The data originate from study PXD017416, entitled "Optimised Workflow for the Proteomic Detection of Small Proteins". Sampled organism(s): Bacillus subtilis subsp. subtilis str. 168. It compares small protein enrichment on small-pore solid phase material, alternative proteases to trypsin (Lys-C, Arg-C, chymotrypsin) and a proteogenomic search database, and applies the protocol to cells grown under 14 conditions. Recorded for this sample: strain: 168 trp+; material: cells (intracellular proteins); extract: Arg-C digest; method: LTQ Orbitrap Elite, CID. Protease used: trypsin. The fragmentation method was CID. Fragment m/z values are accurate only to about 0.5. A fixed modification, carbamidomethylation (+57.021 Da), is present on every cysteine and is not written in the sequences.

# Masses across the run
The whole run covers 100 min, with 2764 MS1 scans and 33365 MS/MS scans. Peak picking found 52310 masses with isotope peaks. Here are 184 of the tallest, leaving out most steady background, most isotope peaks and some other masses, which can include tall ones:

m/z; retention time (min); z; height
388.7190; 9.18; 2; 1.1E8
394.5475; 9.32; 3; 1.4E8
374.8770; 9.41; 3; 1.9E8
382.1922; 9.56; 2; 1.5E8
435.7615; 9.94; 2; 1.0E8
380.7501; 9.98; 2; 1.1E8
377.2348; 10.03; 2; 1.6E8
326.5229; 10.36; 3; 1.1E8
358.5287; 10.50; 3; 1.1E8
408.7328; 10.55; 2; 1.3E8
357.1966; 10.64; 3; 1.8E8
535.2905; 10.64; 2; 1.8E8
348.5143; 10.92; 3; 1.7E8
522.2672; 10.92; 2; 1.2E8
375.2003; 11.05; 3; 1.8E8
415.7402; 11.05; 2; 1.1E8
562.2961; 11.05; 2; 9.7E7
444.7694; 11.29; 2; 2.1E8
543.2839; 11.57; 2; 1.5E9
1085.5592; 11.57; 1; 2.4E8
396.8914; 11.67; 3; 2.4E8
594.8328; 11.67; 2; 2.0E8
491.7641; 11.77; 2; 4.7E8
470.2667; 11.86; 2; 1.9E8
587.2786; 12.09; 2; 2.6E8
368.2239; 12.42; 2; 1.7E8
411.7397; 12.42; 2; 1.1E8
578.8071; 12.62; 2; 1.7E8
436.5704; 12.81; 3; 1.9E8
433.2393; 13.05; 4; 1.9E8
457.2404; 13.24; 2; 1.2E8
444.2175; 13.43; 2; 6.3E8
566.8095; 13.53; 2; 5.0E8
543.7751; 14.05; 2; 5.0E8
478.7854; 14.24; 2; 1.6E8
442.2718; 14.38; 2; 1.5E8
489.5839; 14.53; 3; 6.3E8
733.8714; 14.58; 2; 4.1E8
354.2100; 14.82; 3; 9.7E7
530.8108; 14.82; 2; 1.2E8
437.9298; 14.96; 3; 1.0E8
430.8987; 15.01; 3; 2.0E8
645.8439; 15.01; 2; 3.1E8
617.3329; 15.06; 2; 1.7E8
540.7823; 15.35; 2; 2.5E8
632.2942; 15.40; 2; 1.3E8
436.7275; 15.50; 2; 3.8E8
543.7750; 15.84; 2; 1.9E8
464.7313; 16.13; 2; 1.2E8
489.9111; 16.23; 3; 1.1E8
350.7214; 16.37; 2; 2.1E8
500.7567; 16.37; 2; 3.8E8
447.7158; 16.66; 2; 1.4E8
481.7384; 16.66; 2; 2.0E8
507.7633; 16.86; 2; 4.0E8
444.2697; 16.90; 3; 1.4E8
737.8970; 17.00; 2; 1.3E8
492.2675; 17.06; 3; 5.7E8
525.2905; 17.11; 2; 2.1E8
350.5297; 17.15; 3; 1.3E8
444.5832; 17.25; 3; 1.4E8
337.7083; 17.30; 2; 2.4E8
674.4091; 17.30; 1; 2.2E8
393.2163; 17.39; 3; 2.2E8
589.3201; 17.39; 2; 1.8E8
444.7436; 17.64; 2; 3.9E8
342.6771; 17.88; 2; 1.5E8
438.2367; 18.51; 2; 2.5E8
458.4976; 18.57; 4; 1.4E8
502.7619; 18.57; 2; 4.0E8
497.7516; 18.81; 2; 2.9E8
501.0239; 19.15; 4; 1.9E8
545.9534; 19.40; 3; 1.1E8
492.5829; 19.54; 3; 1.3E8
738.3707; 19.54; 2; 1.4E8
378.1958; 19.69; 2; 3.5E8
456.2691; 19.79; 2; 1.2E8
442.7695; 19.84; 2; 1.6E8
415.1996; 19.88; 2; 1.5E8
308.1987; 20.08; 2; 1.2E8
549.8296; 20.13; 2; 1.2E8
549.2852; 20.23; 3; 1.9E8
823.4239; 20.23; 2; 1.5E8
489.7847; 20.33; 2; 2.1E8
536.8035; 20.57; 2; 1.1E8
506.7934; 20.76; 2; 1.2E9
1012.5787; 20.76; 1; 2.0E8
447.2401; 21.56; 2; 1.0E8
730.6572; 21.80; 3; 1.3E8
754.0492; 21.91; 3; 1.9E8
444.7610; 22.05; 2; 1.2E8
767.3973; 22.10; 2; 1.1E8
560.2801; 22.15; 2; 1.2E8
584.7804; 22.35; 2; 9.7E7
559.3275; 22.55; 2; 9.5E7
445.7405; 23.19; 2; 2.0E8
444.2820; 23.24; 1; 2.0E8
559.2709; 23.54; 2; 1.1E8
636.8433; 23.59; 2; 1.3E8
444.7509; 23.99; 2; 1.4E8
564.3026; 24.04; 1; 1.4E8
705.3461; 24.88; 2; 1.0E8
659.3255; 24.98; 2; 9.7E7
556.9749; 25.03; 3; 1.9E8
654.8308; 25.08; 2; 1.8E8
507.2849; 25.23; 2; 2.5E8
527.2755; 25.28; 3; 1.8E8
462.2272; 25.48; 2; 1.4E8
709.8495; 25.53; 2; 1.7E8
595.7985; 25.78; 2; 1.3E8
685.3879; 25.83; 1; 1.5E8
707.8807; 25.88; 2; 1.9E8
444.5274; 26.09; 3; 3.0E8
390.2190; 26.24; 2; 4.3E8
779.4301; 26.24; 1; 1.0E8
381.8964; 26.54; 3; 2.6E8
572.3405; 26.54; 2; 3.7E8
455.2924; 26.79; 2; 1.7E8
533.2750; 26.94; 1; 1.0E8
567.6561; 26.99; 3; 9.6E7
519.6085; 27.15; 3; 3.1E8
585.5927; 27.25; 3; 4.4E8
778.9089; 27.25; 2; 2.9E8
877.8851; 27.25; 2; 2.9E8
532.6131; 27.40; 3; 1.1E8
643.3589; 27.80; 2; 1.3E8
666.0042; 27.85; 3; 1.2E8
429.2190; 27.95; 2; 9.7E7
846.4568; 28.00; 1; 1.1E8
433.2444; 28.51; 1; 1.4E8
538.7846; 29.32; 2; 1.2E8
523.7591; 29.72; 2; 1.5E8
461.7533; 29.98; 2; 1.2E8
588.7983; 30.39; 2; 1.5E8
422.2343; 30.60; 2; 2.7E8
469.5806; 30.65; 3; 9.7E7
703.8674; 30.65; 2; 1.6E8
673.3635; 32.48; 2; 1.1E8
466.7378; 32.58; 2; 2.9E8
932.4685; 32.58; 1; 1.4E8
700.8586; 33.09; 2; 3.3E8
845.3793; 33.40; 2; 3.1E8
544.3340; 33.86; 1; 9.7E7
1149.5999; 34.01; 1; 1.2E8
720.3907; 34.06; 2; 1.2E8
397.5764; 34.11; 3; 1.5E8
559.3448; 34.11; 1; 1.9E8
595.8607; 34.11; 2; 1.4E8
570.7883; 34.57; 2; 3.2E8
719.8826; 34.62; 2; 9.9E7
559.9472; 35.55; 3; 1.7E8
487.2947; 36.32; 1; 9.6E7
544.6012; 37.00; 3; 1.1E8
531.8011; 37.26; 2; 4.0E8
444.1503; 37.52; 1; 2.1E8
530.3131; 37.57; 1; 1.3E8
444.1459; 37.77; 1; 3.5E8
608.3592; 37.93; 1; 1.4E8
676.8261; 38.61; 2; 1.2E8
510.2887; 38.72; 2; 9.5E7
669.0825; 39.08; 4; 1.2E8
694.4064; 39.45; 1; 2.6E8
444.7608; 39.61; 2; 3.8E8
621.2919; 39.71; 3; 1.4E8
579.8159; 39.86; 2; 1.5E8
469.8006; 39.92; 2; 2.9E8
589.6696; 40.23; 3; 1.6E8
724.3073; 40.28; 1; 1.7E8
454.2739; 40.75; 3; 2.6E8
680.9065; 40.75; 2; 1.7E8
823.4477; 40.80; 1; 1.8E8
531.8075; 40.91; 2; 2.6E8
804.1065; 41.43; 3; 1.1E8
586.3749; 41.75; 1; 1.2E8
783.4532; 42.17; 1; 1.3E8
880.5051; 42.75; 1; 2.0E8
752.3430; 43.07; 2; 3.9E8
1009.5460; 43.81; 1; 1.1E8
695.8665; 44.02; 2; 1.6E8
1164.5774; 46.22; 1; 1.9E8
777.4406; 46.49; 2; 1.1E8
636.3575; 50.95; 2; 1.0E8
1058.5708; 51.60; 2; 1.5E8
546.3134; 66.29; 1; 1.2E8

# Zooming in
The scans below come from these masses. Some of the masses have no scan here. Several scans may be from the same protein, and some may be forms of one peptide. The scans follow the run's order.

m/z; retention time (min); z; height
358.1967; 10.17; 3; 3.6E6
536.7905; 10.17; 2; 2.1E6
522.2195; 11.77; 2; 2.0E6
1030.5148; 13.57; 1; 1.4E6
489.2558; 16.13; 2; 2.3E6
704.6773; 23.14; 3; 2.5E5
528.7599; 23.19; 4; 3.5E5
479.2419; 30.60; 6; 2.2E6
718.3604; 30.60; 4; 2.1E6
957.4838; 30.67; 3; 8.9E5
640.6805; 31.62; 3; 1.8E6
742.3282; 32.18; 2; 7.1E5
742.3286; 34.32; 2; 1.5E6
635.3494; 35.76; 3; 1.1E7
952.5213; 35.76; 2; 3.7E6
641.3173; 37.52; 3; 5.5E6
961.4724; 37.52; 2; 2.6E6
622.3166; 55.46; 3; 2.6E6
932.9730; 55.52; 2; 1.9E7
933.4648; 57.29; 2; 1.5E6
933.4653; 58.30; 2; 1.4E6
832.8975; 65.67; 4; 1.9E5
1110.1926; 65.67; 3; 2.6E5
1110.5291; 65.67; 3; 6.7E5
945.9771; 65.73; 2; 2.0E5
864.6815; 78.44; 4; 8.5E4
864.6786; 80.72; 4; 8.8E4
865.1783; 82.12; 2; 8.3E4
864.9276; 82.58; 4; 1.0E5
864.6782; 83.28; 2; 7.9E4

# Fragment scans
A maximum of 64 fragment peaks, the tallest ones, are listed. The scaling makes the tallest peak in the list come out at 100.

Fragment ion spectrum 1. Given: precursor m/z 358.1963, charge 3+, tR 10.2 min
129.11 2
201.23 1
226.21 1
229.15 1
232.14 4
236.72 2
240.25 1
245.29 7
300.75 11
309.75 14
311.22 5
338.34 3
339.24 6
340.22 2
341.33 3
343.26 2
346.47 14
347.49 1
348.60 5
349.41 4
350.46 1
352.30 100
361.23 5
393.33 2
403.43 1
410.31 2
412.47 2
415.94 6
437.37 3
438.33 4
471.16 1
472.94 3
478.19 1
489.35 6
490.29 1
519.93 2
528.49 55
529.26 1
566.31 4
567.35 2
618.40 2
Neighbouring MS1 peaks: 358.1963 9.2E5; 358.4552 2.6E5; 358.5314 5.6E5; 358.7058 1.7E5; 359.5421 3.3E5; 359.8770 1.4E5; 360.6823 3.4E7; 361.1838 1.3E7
Sequence: QNIVEKEGR
Reliability: high
Other possibilities: none close
From: Lactate utilization protein B (lutB, O07021)
Fragment matches: y_2 = 232.14, y_3 = 361.23, y_4 = 489.35, y_4²⁺ = 245.29, y_5 = 618.40, y_5²⁺ = 309.75, y_7²⁺ = 415.94, y_8²⁺ = 472.94, y_5-H2O²⁺ = 300.75, b_3-NH3 = 339.24, b_4-H2O = 437.37, b_5-H2O = 566.31, p-H2O³⁺ = 352.30, y_4+i = 490.29, b_5-H2O+i = 567.35

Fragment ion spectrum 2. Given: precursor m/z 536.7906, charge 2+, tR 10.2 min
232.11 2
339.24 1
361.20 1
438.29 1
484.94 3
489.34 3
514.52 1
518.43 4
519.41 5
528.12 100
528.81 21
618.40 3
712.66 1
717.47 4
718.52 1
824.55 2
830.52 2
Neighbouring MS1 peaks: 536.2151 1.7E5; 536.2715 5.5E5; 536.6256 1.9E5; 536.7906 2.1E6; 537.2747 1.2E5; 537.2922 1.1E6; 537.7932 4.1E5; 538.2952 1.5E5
The same neutral mass as scan 1, in a different charge state and at about the same time. Recurring here: scan 1's y_2, y_3, y_4 and y_5.
Sequence: QNIVEKEGR
Reliability: high
Other possibilities: none close
From: Lactate utilization protein B (lutB, O07021)
Fragment matches: y_2 = 232.11, y_3 = 361.20, y_4 = 489.34, y_5 = 618.40, y_6 = 717.47, y_7 = 830.52, b_3-NH3 = 339.24, b_4-NH3 = 438.29, p-H2O²⁺ = 528.12, y_6+i = 718.52

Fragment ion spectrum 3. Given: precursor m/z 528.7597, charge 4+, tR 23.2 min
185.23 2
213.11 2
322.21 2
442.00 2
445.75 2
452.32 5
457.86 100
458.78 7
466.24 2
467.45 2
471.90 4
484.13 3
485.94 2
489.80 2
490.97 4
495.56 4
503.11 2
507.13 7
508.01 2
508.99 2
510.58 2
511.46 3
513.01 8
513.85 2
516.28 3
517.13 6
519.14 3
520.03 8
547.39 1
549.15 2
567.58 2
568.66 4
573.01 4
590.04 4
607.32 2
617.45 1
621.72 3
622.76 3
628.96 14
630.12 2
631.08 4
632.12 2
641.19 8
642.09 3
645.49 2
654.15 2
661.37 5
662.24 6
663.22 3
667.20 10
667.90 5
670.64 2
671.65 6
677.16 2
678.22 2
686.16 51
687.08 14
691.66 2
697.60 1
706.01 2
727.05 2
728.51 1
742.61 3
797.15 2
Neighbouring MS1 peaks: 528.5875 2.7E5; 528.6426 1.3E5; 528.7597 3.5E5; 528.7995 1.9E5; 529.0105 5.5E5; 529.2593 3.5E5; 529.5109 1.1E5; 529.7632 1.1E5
Sequence: LDYQHTEKPEELVM(+15.99)HAR
Reliability: fairly high
Other possibilities: none close
From: Lactate utilization protein B (lutB, O07021)
Fragment matches: y_15³⁺ = 628.96, y_16³⁺ = 667.20, b_11²⁺ = 686.16, b_11³⁺ = 457.86

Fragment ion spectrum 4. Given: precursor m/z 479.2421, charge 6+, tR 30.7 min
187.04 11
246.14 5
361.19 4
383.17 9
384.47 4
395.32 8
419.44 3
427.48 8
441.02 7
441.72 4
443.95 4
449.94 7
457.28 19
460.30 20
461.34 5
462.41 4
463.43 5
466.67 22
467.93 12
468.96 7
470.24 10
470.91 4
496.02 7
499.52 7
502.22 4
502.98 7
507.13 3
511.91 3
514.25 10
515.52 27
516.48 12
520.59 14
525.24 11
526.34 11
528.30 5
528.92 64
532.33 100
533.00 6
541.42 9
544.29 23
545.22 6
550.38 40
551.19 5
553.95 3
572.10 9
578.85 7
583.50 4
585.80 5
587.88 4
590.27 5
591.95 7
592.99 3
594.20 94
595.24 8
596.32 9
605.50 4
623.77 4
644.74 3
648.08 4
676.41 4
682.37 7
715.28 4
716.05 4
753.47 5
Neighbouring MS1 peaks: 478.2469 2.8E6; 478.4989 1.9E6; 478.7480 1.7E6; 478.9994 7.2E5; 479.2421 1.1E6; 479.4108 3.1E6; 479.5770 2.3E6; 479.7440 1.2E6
Sequence: DVFKERLDYQHTEKPEELVMHAR
Reliability: high
Other possibilities: none close
From: Lactate utilization protein B (lutB, O07021)
Fragment matches: y_2 = 246.14, y_3 = 383.17, y_4 = 514.25, y_9²⁺ = 541.42, y_13³⁺ = 526.34, y_5-NH3 = 596.32, a_2 = 187.04

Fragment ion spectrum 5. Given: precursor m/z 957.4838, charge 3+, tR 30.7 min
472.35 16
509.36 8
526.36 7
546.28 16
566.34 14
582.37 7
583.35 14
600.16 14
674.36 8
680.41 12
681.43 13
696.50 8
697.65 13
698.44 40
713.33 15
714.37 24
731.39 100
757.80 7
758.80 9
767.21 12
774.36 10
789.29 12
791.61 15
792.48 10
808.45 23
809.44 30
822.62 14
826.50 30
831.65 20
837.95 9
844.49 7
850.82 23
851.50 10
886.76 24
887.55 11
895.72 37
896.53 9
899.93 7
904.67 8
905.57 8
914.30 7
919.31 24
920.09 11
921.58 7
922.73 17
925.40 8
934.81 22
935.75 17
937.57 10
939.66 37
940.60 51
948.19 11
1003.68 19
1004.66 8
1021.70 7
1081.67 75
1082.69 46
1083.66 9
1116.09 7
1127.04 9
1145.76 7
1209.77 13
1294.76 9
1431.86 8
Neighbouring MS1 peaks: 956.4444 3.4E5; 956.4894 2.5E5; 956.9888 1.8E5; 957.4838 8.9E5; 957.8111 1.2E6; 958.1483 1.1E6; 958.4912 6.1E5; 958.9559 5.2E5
Sequence: DVFKERLDYQHTEKPEELVMHAR
Reliability: fairly high
Other possibilities: none close
From: Lactate utilization protein B (lutB, O07021)
Fragment matches: y_9 = 1081.67, y_10 = 1209.77, y_13²⁺ = 789.29, y_13³⁺ = 526.36, y_18²⁺ = 1127.04, y_22³⁺ = 919.31, b_8 = 1003.68, b_10 = 1294.76, b_11 = 1431.86, b_12²⁺ = 767.21, b_13²⁺ = 831.65, b_14²⁺ = 895.72, b_12-H2O²⁺ = 757.80, b_13-H2O²⁺ = 822.62, b_8+i = 1004.66, y_9+i = 1082.69

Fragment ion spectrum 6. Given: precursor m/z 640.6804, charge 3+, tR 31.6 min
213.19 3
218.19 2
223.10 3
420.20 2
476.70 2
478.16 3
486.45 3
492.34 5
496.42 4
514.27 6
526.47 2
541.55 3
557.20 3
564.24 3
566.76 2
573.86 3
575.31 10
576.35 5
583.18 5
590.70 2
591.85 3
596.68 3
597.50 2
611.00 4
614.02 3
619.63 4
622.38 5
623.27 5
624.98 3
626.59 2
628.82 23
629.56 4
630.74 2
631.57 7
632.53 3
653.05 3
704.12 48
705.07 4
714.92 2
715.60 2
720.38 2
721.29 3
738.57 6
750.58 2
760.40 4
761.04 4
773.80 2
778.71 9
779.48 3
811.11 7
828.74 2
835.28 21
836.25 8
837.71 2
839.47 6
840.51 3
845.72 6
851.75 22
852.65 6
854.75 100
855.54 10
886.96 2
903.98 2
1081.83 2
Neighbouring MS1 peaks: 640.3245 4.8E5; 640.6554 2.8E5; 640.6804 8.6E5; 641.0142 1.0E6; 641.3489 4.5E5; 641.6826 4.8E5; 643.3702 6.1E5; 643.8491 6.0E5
Sequence: LVSTLPKTQITVM(+15.99)GMER
Reliability: high
Other possibilities: none close
From: Lactate utilization protein B (lutB, O07021)
Fragment matches: y_4 = 492.34, y_6 = 738.57, y_7 = 839.47, y_12²⁺ = 704.12, y_14²⁺ = 811.11, y_15²⁺ = 854.75, b_2 = 213.19, b_5 = 514.27, b_10 = 1081.83, y_6-H2O = 720.38, b_5-H2O = 496.42

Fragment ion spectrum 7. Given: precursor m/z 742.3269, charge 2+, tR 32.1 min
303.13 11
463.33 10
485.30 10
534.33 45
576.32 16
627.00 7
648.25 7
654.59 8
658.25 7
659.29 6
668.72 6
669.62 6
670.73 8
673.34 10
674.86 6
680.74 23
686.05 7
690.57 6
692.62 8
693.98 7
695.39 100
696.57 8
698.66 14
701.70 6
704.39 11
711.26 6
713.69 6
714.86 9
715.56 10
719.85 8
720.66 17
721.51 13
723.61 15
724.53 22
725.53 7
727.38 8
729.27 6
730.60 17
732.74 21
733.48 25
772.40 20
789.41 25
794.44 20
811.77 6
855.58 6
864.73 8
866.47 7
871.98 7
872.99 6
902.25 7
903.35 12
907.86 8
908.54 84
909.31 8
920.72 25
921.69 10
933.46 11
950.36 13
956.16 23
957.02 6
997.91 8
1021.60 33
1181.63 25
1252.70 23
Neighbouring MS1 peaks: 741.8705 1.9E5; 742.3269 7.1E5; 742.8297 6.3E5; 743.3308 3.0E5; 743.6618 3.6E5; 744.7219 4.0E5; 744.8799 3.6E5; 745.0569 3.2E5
Sequence: CAACIN(+0.98)VCPVYR
Reliability: low
Other possibilities: none close
From: Lactate utilization protein B (lutB, O07021), if the peptide is right
Fragment matches: y_4 = 534.33, y_7 = 908.54, y_8 = 1021.60, y_9 = 1181.63, y_10 = 1252.70, y_10²⁺ = 627.00, b_3 = 303.13, b_4 = 463.33, b_5 = 576.32, b_8 = 950.36, b_6-H2O = 673.34, b_7-H2O = 772.40, b_8-NH3 = 933.46, p-H2O²⁺ = 733.48

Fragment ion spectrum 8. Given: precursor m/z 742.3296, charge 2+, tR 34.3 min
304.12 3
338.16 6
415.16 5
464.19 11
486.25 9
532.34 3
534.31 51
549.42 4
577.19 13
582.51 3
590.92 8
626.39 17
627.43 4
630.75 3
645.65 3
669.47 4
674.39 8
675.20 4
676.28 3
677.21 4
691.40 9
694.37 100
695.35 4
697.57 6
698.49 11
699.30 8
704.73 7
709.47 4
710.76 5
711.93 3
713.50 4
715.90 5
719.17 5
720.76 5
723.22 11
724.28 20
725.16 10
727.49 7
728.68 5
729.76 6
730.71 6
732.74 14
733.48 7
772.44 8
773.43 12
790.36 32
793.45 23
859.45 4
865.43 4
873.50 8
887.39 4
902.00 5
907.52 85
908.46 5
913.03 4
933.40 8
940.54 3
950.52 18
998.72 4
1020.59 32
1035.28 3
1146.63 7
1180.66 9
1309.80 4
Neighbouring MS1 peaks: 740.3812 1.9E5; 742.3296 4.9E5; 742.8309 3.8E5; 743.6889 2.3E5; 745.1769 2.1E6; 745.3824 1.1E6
Sequence: not identified

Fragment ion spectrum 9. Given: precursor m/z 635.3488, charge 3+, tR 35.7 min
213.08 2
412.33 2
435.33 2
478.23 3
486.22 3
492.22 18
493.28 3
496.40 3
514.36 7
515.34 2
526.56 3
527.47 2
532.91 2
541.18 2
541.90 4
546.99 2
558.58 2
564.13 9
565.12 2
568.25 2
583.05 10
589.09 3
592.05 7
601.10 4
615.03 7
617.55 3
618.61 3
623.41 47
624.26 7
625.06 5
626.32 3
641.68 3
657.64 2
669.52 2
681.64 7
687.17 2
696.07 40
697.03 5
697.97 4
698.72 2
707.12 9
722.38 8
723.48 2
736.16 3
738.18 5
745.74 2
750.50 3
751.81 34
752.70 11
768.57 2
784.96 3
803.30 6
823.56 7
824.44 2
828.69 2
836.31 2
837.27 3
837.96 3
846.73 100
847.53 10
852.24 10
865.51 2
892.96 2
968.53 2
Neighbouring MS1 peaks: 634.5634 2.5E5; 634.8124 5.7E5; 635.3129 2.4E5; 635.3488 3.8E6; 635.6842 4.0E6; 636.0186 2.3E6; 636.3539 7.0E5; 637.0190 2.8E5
Compared with scan 6, the neutral mass is about 15.99 Da lighter. Shared peaks include scan 6's b_5 and y_4. Shifted by that mass, divided by the ion's charge: that scan's y_6 to 722.38, y_12²⁺ to 696.07, y_15²⁺ to 846.73.
Sequence: LVSTLPKTQITVMGMER
Reliability: high
Other possibilities: none close
From: Lactate utilization protein B (lutB, O07021)
Fragment matches: y_3 = 435.33, y_4 = 492.22, y_5 = 623.41, y_6 = 722.38, y_12²⁺ = 696.07, y_15²⁺ = 846.73, b_5 = 514.36, b_13²⁺ = 707.12, b_5-H2O = 496.40, b_11-H2O²⁺ = 583.05, y_4+i = 493.28, b_5+i = 515.34, y_5+i = 624.26, y_6+i = 723.48

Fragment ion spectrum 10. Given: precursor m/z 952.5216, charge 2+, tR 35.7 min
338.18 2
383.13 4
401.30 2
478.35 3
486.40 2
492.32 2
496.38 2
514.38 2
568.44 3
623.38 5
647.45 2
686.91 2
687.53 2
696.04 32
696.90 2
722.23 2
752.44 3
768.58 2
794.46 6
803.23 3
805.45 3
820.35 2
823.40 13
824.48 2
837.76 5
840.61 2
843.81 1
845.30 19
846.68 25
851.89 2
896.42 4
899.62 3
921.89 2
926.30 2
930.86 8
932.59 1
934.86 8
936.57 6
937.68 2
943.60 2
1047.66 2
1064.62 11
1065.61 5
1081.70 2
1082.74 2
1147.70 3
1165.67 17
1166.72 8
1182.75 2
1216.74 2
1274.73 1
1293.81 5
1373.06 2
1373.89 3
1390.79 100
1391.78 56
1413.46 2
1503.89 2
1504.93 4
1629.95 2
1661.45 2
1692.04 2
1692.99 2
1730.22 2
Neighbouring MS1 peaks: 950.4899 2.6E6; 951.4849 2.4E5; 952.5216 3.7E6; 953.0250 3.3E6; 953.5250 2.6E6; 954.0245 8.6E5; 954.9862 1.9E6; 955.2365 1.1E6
Same neutral mass as scan 9, at another charge and at about the same time. Recurring here: that scan's b_5, y_4, y_5, y_12²⁺ and y_15²⁺.
Sequence: LVSTLPKTQITVMGMER
Reliability: high
Other possibilities: none close
From: Lactate utilization protein B (lutB, O07021)
Fragment matches: y_4 = 492.32, y_5 = 623.38, y_7 = 823.40, y_8 = 936.57, y_9 = 1064.62, y_10 = 1165.67, y_11 = 1293.81, y_12 = 1390.79, y_12²⁺ = 696.04, y_13 = 1503.89, y_13²⁺ = 752.44, y_14²⁺ = 803.23, y_15²⁺ = 846.68, b_4 = 401.30, b_5 = 514.38, b_8 = 840.61, b_10 = 1081.70, b_11 = 1182.75, y_7-H2O = 805.45, y_10-H2O = 1147.70, y_12-NH3 = 1373.89, b_5-H2O = 496.38, y_7+i = 824.48, y_8+i = 937.68, y_9+i = 1065.61, b_10+i = 1082.74, y_10+i = 1166.72, y_12+i = 1391.78

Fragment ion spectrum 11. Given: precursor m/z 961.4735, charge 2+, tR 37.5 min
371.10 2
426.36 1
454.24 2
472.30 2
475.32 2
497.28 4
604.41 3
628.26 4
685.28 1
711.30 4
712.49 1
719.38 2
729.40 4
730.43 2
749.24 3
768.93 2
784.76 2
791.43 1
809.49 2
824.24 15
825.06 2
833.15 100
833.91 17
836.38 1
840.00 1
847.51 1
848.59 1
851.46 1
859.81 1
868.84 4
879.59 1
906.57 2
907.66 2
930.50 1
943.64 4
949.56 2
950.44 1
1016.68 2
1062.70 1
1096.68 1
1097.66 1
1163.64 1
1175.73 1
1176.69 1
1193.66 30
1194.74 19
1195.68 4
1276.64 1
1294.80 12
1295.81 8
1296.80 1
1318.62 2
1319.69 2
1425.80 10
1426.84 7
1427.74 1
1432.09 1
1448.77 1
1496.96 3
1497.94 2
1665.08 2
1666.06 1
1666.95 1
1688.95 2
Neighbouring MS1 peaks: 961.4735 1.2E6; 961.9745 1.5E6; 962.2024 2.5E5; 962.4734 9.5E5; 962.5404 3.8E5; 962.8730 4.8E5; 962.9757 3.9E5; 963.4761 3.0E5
Sequence: WAPAAMTPFTEDEKISK
Reliability: high
Other possibilities: none close
From: Lactate utilization protein B (lutB, O07021)
Fragment matches: y_5 = 604.41, y_8 = 949.56, y_10 = 1193.66, y_11 = 1294.80, y_12 = 1425.80, y_13 = 1496.96, y_13²⁺ = 749.24, y_14²⁺ = 784.76, y_15 = 1665.08, y_15²⁺ = 833.15, y_16²⁺ = 868.84, b_5 = 497.28, b_6 = 628.26, b_7 = 729.40, y_15-H2O²⁺ = 824.24, b_7-H2O = 711.30, b_7-H2O+i = 712.49, b_7+i = 730.43, y_8+i = 950.44, y_10+i = 1194.74, y_11+i = 1295.81, y_12+i = 1426.84, y_13+i = 1497.94, y_15+i = 1666.06

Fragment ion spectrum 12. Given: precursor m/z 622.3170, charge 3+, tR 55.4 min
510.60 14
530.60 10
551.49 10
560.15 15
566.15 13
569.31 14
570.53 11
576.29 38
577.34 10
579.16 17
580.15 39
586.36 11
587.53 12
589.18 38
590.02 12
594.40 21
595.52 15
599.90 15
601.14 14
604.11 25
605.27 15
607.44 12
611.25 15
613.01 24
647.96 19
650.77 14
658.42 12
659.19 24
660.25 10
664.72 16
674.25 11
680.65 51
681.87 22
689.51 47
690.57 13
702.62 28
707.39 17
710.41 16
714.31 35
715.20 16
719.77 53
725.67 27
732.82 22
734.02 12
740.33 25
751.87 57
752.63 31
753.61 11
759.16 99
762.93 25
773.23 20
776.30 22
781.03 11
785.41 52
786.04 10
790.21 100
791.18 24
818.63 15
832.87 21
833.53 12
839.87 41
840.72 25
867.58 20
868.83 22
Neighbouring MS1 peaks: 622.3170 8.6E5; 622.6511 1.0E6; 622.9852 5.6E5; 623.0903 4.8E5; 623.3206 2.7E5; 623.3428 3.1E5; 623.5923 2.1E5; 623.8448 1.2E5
Sequence: SNILGTEFQSVLQCIR
Reliability: fairly high
Other possibilities: none close
From: Lactate utilization protein B (lutB, O07021)
Fragment matches: y_4 = 576.29, y_5 = 689.51, y_12²⁺ = 719.77, b_6 = 586.36, b_11²⁺ = 589.18, y_4+i = 577.34, y_5+i = 690.57

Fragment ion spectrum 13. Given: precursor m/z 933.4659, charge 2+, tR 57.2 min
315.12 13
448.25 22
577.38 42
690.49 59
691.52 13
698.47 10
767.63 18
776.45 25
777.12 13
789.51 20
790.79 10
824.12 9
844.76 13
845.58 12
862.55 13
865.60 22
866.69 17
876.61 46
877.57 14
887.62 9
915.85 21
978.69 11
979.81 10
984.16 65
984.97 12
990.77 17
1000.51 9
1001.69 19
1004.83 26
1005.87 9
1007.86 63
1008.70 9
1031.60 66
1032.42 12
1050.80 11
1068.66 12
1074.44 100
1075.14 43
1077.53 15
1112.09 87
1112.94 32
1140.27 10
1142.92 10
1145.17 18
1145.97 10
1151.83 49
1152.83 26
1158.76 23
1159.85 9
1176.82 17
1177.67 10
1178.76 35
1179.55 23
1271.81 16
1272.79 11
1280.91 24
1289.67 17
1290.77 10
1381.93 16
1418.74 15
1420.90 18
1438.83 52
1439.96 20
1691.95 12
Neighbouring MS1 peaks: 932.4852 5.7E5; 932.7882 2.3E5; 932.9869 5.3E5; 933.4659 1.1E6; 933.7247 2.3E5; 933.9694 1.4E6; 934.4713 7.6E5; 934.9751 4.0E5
Sequence: SNILGTEFQSVLQ(+0.98)CIR
Reliability: high
Other possibilities: none close
From: Lactate utilization protein B (lutB, O07021)
Fragment matches: y_3 = 448.25, y_4 = 577.38, y_5 = 690.49, y_6 = 789.51, y_7 = 876.61, y_9 = 1151.83, y_11 = 1381.93, y_12 = 1438.83, y_13²⁺ = 776.45, b_8 = 862.55, b_10 = 1077.53, b_11 = 1176.82, b_12 = 1289.67, b_13 = 1418.74, b_15 = 1691.95, y_13-H2O²⁺ = 767.63, b_7-NH3 = 698.47, b_11-H2O = 1158.76, b_12-H2O = 1271.81, y_5+i = 691.52, y_7+i = 877.57, y_9+i = 1152.83, b_11-H2O+i = 1159.85, b_11+i = 1177.67, b_12+i = 1290.77, y_12+i = 1439.96

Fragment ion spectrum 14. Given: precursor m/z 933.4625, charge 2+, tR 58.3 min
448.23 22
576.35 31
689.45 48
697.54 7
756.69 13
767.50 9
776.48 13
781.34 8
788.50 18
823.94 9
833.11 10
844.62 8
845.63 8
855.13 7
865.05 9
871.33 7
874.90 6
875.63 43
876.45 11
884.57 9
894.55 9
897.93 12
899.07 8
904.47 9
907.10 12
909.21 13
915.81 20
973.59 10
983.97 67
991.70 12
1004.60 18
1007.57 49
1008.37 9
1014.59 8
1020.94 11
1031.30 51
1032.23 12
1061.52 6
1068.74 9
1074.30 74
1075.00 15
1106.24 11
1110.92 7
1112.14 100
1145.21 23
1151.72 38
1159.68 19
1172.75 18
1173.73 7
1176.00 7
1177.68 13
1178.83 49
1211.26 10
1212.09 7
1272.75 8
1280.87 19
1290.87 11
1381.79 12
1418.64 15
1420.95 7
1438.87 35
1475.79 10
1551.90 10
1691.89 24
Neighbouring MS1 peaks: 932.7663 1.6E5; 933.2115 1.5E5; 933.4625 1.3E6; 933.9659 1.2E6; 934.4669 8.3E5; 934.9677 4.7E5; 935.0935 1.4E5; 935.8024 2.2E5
The same precursor as scan 13. A modification may sit on another residue here, which would move the fragments between the two sites. Shared peaks include that scan's b_15, y_3, y_9, y_11, y_12 and y_13²⁺.
Sequence: SNILGTEFQ(+0.98)SVLQCIR
Reliability: high
Other possibilities: none close
From: Lactate utilization protein B (lutB, O07021)
Fragment matches: y_3 = 448.23, y_4 = 576.35, y_5 = 689.45, y_6 = 788.50, y_7 = 875.63, y_8 = 1004.60, y_9 = 1151.72, y_11 = 1381.79, y_12 = 1438.87, y_13 = 1551.90, y_13²⁺ = 776.48, y_14²⁺ = 833.11, b_11 = 1177.68, b_12 = 1290.87, b_15 = 1691.89, y_12-H2O = 1420.95, y_13-H2O²⁺ = 767.50, b_7-H2O = 697.54, b_9-H2O = 973.59, b_10-NH3 = 1061.52, b_11-H2O = 1159.68, b_12-H2O = 1272.75, y_7+i = 876.45

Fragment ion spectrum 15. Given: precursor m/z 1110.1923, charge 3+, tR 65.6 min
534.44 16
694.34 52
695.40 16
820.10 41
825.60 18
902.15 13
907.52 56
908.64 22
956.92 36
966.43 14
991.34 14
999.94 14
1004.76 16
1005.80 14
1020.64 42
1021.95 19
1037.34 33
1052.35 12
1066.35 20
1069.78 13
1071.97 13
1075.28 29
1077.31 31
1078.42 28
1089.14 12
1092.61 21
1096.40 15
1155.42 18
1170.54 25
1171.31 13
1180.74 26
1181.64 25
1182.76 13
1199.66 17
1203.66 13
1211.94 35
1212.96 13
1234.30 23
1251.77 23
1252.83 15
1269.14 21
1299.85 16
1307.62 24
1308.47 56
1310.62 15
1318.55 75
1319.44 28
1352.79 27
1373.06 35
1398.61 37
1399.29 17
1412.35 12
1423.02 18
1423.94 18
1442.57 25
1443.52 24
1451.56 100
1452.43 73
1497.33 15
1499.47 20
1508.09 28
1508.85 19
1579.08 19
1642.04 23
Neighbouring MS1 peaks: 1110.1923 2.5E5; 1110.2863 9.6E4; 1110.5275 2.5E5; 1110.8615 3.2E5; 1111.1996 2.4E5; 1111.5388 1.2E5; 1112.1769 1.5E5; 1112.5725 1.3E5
Sequence: SNILGTEFQSVLQCIRCAACINVCPVYR
Reliability: high
Other possibilities: none close
From: Lactate utilization protein B (lutB, O07021)
Fragment matches: y_4 = 534.44, y_5 = 694.34, y_7 = 907.52, y_8 = 1020.64, y_9 = 1180.74, y_10 = 1251.77, y_13²⁺ = 820.10, y_15²⁺ = 956.92, y_17²⁺ = 1077.31, y_19²⁺ = 1170.54, y_20²⁺ = 1234.30, y_21²⁺ = 1307.62, y_23²⁺ = 1423.02, y_24²⁺ = 1451.56, y_25²⁺ = 1508.09, b_19²⁺ = 1075.28, b_20²⁺ = 1155.42, b_21²⁺ = 1211.94, b_23²⁺ = 1318.55, b_24²⁺ = 1398.61, y_5+i = 695.40, y_7+i = 908.64, y_9+i = 1181.64, y_10+i = 1252.83

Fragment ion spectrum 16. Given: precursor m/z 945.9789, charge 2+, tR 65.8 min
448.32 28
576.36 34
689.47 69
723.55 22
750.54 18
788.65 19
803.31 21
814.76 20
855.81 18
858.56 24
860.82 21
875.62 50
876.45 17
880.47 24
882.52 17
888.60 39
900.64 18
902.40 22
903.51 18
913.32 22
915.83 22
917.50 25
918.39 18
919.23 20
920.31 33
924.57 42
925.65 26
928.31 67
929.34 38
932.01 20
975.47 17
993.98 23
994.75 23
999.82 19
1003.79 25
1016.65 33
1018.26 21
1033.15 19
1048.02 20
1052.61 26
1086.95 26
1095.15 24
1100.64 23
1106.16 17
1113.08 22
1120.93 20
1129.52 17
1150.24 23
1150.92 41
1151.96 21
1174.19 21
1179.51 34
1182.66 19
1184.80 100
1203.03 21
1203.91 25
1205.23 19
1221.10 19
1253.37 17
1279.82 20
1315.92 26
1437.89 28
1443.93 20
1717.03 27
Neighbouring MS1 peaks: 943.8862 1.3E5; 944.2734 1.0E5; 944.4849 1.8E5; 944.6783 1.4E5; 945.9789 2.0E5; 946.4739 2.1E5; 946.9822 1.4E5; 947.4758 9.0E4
Relative to scan 13, the neutral mass is about 25.03 Da heavier. Recurring here: scan 13's y_3. Shifted by that mass: that scan's b_13 to 1443.93, b_15 to 1717.03.
Sequence: (+26.02)-SNILGTEFQSVLQCIR
Reliability: medium
Other possibilities: none close
From: Lactate utilization protein B (lutB, O07021), if the peptide is right
Fragment matches: y_3 = 448.32, y_4 = 576.36, y_5 = 689.47, y_6 = 788.65, y_7 = 875.62, y_8 = 1003.79, y_9 = 1150.92, y_10 = 1279.82, y_12 = 1437.89, b_8 = 888.60, b_9 = 1016.65, b_12 = 1315.92, b_13 = 1443.93, b_15 = 1717.03, y_7-NH3 = 858.56, b_7-H2O = 723.55, b_11-H2O = 1184.80, y_7+i = 876.45, y_9+i = 1151.96

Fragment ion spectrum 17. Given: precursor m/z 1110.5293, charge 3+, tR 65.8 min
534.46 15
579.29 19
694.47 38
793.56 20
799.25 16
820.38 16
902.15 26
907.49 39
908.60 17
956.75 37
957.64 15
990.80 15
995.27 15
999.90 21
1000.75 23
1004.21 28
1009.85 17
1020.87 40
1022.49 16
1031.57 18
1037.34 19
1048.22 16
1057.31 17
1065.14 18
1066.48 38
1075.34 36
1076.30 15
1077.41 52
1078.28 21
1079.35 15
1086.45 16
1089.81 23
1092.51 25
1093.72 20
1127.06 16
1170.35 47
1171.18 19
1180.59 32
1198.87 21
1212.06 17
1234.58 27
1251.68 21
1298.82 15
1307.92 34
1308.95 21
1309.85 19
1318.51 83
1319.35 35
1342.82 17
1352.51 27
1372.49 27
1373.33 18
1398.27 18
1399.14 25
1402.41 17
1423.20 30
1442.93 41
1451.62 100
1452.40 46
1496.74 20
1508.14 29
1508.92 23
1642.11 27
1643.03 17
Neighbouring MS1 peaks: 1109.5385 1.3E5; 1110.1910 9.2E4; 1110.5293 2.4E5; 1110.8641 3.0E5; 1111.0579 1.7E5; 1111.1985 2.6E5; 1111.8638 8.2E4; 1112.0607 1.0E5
Sequence: SNILGTEFQSVLQ(+0.98)CIRCAACINVCPVYR
Reliability: low
Other possibilities: SNILGTEFQ(+0.98)SVLQCIRCAACINVCPVYR (low)
The site of the modification is ambiguous.
From: Lactate utilization protein B (lutB, O07021)
Fragment matches under the best match: y_4 = 534.46, y_5 = 694.47, y_6 = 793.56, y_7 = 907.49, y_9 = 1180.59, y_10 = 1251.68, y_15²⁺ = 956.75, y_16²⁺ = 1020.87, y_18²⁺ = 1127.06, y_19²⁺ = 1170.35, y_21²⁺ = 1307.92, y_23²⁺ = 1423.20, y_24²⁺ = 1451.62, y_25²⁺ = 1508.14, b_19²⁺ = 1075.34, b_21²⁺ = 1212.06, b_23²⁺ = 1318.51, b_24²⁺ = 1399.14, b_26²⁺ = 1496.74, y_17²⁺ or b_10 = 1077.41, y_20²⁺ or y_10-NH3 = 1234.58, y_7+i = 908.60

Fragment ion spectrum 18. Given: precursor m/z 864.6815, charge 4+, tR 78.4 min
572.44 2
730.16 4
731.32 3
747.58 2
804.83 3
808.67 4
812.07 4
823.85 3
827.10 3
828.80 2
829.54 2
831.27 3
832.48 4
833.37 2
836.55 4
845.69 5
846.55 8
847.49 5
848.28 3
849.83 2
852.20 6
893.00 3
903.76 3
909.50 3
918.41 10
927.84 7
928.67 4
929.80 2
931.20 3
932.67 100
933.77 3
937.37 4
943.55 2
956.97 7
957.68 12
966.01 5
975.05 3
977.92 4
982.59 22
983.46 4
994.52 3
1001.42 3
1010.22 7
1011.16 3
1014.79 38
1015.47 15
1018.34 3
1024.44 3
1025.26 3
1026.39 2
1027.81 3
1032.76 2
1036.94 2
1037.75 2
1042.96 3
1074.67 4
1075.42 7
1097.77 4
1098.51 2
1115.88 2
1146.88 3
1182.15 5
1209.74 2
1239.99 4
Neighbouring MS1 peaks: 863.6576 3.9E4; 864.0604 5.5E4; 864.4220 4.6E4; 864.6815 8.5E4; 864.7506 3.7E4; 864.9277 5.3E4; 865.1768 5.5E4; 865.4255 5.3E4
Sequence: KKFLEADIGITGCNFAIADTGSVSLVTNEGN(+0.98)GR
Reliability: low
Other possibilities: KKFLEADIGITGCNFAIADTGSVSLVTNEGNGR as its M+1 isotope (very low); KKFLEADIGITGCNFAIADTGSVSLVTN(+0.98)EGNGR (very low)
A deamidated peptide is hard to tell from a heavier isotope of the unmodified one.
From: Lactate utilization protein B (lutB, O07021), if the peptide is right
Fragment matches under the best match: b_7 = 832.48, b_7+i = 833.37

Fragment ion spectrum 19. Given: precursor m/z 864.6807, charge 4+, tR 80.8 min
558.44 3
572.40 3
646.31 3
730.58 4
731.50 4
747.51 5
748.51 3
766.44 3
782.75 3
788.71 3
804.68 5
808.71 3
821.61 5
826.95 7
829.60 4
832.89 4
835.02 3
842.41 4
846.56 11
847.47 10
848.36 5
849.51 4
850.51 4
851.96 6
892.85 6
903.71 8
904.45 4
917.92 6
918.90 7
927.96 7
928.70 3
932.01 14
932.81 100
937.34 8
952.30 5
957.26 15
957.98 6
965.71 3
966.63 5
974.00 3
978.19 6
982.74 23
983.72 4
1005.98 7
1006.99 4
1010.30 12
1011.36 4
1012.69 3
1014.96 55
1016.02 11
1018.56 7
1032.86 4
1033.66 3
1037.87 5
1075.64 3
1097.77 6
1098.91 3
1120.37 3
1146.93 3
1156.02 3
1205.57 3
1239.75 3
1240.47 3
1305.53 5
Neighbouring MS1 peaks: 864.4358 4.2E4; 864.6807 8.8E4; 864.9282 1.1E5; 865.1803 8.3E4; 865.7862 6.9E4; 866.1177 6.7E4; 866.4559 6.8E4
Sequence: KKFLEADIGITGCN(+0.98)FAIADTGSVSLVTNEGNGR
Reliability: very low
Other possibilities: none close
From: Lactate utilization protein B (lutB, O07021), if the peptide is right
Fragment matches: y_8 = 846.56

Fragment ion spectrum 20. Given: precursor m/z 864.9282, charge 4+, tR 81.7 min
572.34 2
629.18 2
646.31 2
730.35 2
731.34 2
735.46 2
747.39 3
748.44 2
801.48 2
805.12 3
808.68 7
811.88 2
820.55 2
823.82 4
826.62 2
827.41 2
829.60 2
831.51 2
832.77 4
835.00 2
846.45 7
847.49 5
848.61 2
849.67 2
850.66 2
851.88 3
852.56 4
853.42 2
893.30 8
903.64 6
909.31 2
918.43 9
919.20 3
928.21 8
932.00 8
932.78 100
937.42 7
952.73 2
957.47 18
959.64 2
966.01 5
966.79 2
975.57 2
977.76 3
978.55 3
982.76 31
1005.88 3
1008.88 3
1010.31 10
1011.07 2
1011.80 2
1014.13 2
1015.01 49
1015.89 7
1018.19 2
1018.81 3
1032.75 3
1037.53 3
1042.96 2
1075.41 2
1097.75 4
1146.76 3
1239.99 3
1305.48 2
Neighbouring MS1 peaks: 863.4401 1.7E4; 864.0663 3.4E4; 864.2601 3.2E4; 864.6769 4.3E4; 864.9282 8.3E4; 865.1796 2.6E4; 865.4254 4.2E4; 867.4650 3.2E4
Sequence: unknown

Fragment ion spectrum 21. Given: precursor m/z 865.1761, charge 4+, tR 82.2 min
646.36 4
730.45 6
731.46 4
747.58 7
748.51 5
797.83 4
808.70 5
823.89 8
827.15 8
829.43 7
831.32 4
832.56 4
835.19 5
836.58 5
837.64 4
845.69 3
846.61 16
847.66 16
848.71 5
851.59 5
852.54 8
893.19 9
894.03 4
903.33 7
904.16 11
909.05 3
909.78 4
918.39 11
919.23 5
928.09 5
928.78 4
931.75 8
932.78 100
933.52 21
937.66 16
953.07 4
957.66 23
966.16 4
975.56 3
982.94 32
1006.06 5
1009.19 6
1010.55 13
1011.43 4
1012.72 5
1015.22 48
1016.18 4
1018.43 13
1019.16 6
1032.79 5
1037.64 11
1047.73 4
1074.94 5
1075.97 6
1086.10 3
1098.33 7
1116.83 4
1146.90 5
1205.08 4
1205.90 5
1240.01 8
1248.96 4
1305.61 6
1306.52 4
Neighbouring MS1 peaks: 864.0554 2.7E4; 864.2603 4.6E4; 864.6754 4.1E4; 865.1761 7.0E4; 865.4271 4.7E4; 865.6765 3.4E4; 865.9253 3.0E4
Sequence: KKFLEADIGITGCNFAIADTGSVSLVTNEGNGR as its M+3 isotope
Reliability: low
Other possibilities: KKFLEADIGITGCNFAIADTGSVSLVTNEGN(+0.98)GR as its M+2 isotope (very low); KKFLEADIGITGCNFAIADTGSVSLVTN(+0.98)EGNGR as its M+2 isotope (very low)
A deamidated peptide is hard to tell from a heavier isotope of the unmodified one.
From: Lactate utilization protein B (lutB, O07021)
Fragment matches under the best match: y_8 = 846.61, b_7 = 832.56, b_29³⁺ = 1018.43

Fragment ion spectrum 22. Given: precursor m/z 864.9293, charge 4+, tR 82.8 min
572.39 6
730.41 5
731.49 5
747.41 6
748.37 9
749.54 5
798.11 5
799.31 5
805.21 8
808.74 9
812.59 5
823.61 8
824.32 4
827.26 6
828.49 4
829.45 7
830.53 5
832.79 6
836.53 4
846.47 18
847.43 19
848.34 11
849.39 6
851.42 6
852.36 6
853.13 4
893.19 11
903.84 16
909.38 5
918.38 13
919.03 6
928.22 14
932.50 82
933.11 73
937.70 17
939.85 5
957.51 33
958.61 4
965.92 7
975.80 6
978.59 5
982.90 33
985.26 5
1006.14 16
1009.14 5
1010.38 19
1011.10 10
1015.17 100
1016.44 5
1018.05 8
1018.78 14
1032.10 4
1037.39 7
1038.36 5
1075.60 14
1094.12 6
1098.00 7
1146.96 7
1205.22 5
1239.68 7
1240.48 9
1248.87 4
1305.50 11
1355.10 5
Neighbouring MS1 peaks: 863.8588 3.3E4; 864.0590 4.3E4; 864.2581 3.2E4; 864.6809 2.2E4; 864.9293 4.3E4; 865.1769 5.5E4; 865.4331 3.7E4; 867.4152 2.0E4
Sequence: no confident match

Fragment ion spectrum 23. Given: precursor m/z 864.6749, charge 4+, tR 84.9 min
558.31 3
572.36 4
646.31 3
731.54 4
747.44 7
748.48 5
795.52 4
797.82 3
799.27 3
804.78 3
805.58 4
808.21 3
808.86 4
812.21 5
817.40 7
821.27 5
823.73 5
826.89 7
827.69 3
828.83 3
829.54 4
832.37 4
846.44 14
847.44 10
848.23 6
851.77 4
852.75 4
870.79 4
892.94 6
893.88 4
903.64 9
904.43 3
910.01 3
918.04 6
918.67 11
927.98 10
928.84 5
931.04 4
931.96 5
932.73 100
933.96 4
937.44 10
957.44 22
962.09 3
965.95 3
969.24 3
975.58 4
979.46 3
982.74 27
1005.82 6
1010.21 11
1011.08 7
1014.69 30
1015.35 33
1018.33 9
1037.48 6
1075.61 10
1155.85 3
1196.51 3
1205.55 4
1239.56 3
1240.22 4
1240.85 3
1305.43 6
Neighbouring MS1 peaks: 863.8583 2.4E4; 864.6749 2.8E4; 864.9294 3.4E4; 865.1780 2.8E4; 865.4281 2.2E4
Sequence: KKFLEADIGITGCN(+0.98)FAIADTGSVSLVTNEGNGR
Reliability: very low
Other possibilities: KKFLEADIGITGCNFAIADTGSVSLVTNEGNGR as its M+1 isotope (very low); KKFLEADIGITGCNFAIADTGSVSLVTNEGN(+0.98)GR (very low)
From: Lactate utilization protein B (lutB, O07021), if the peptide is right
Fragment matches under the best match: y_7 = 747.44, y_8 = 846.44, b_7 = 832.37, b_27³⁺ = 937.44

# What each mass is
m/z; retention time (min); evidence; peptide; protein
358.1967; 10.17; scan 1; QNIVEKEGR; lutB
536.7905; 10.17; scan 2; QNIVEKEGR; lutB
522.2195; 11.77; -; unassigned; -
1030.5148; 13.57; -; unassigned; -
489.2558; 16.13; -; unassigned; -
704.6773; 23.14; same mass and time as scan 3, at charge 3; LDYQHTEKPEELVM(+15.99)HAR; lutB
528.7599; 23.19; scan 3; LDYQHTEKPEELVM(+15.99)HAR; lutB
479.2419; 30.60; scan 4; DVFKERLDYQHTEKPEELVMHAR; lutB
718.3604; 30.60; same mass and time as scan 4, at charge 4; DVFKERLDYQHTEKPEELVMHAR; lutB
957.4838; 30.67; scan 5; DVFKERLDYQHTEKPEELVMHAR; lutB
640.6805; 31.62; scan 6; LVSTLPKTQITVM(+15.99)GMER; lutB
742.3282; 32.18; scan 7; CAACIN(+0.98)VCPVYR (only a guess); lutB, if the peptide is right
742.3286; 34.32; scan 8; unassigned; -
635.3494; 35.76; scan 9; LVSTLPKTQITVMGMER; lutB
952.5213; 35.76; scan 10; LVSTLPKTQITVMGMER; lutB
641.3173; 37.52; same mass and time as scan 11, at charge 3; WAPAAMTPFTEDEKISK; lutB
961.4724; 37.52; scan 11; WAPAAMTPFTEDEKISK; lutB
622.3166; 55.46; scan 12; SNILGTEFQSVLQCIR; lutB
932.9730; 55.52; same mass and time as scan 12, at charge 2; SNILGTEFQSVLQCIR; lutB
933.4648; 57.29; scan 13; SNILGTEFQSVLQ(+0.98)CIR; lutB
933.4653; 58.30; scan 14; SNILGTEFQ(+0.98)SVLQCIR; lutB
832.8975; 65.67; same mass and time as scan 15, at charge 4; SNILGTEFQSVLQCIRCAACINVCPVYR; lutB
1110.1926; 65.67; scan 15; SNILGTEFQSVLQCIRCAACINVCPVYR; lutB
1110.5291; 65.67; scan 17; SNILGTEFQSVLQ(+0.98)CIRCAACINVCPVYR (site uncertain); lutB
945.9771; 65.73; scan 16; (+26.02)-SNILGTEFQSVLQCIR (uncertain); lutB, if the peptide is right
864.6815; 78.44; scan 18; KKFLEADIGITGCNFAIADTGSVSLVTNEGN(+0.98)GR (only a guess); lutB, if the peptide is right
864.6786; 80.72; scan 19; KKFLEADIGITGCN(+0.98)FAIADTGSVSLVTNEGNGR (only a guess); lutB, if the peptide is right
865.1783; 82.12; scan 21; KKFLEADIGITGCNFAIADTGSVSLVTNEGNGR as its M+3 isotope (uncertain); lutB
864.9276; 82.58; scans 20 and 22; unassigned; -
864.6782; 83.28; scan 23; KKFLEADIGITGCN(+0.98)FAIADTGSVSLVTNEGNGR (only a guess); lutB, if the peptide is right

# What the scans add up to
- Scans 1, 2, 3, 4, 5, 6, 9, 10, 11, 12, 13, 14, 15, 17 and 21: 8 peptides of Lactate utilization protein B (lutB, O07021). These scans cover residues 168-190, 195-244, 300-327, 388-396 and 424-440 of its 479 residues. Scans 7, 16, 18, 19 and 23 may belong here too.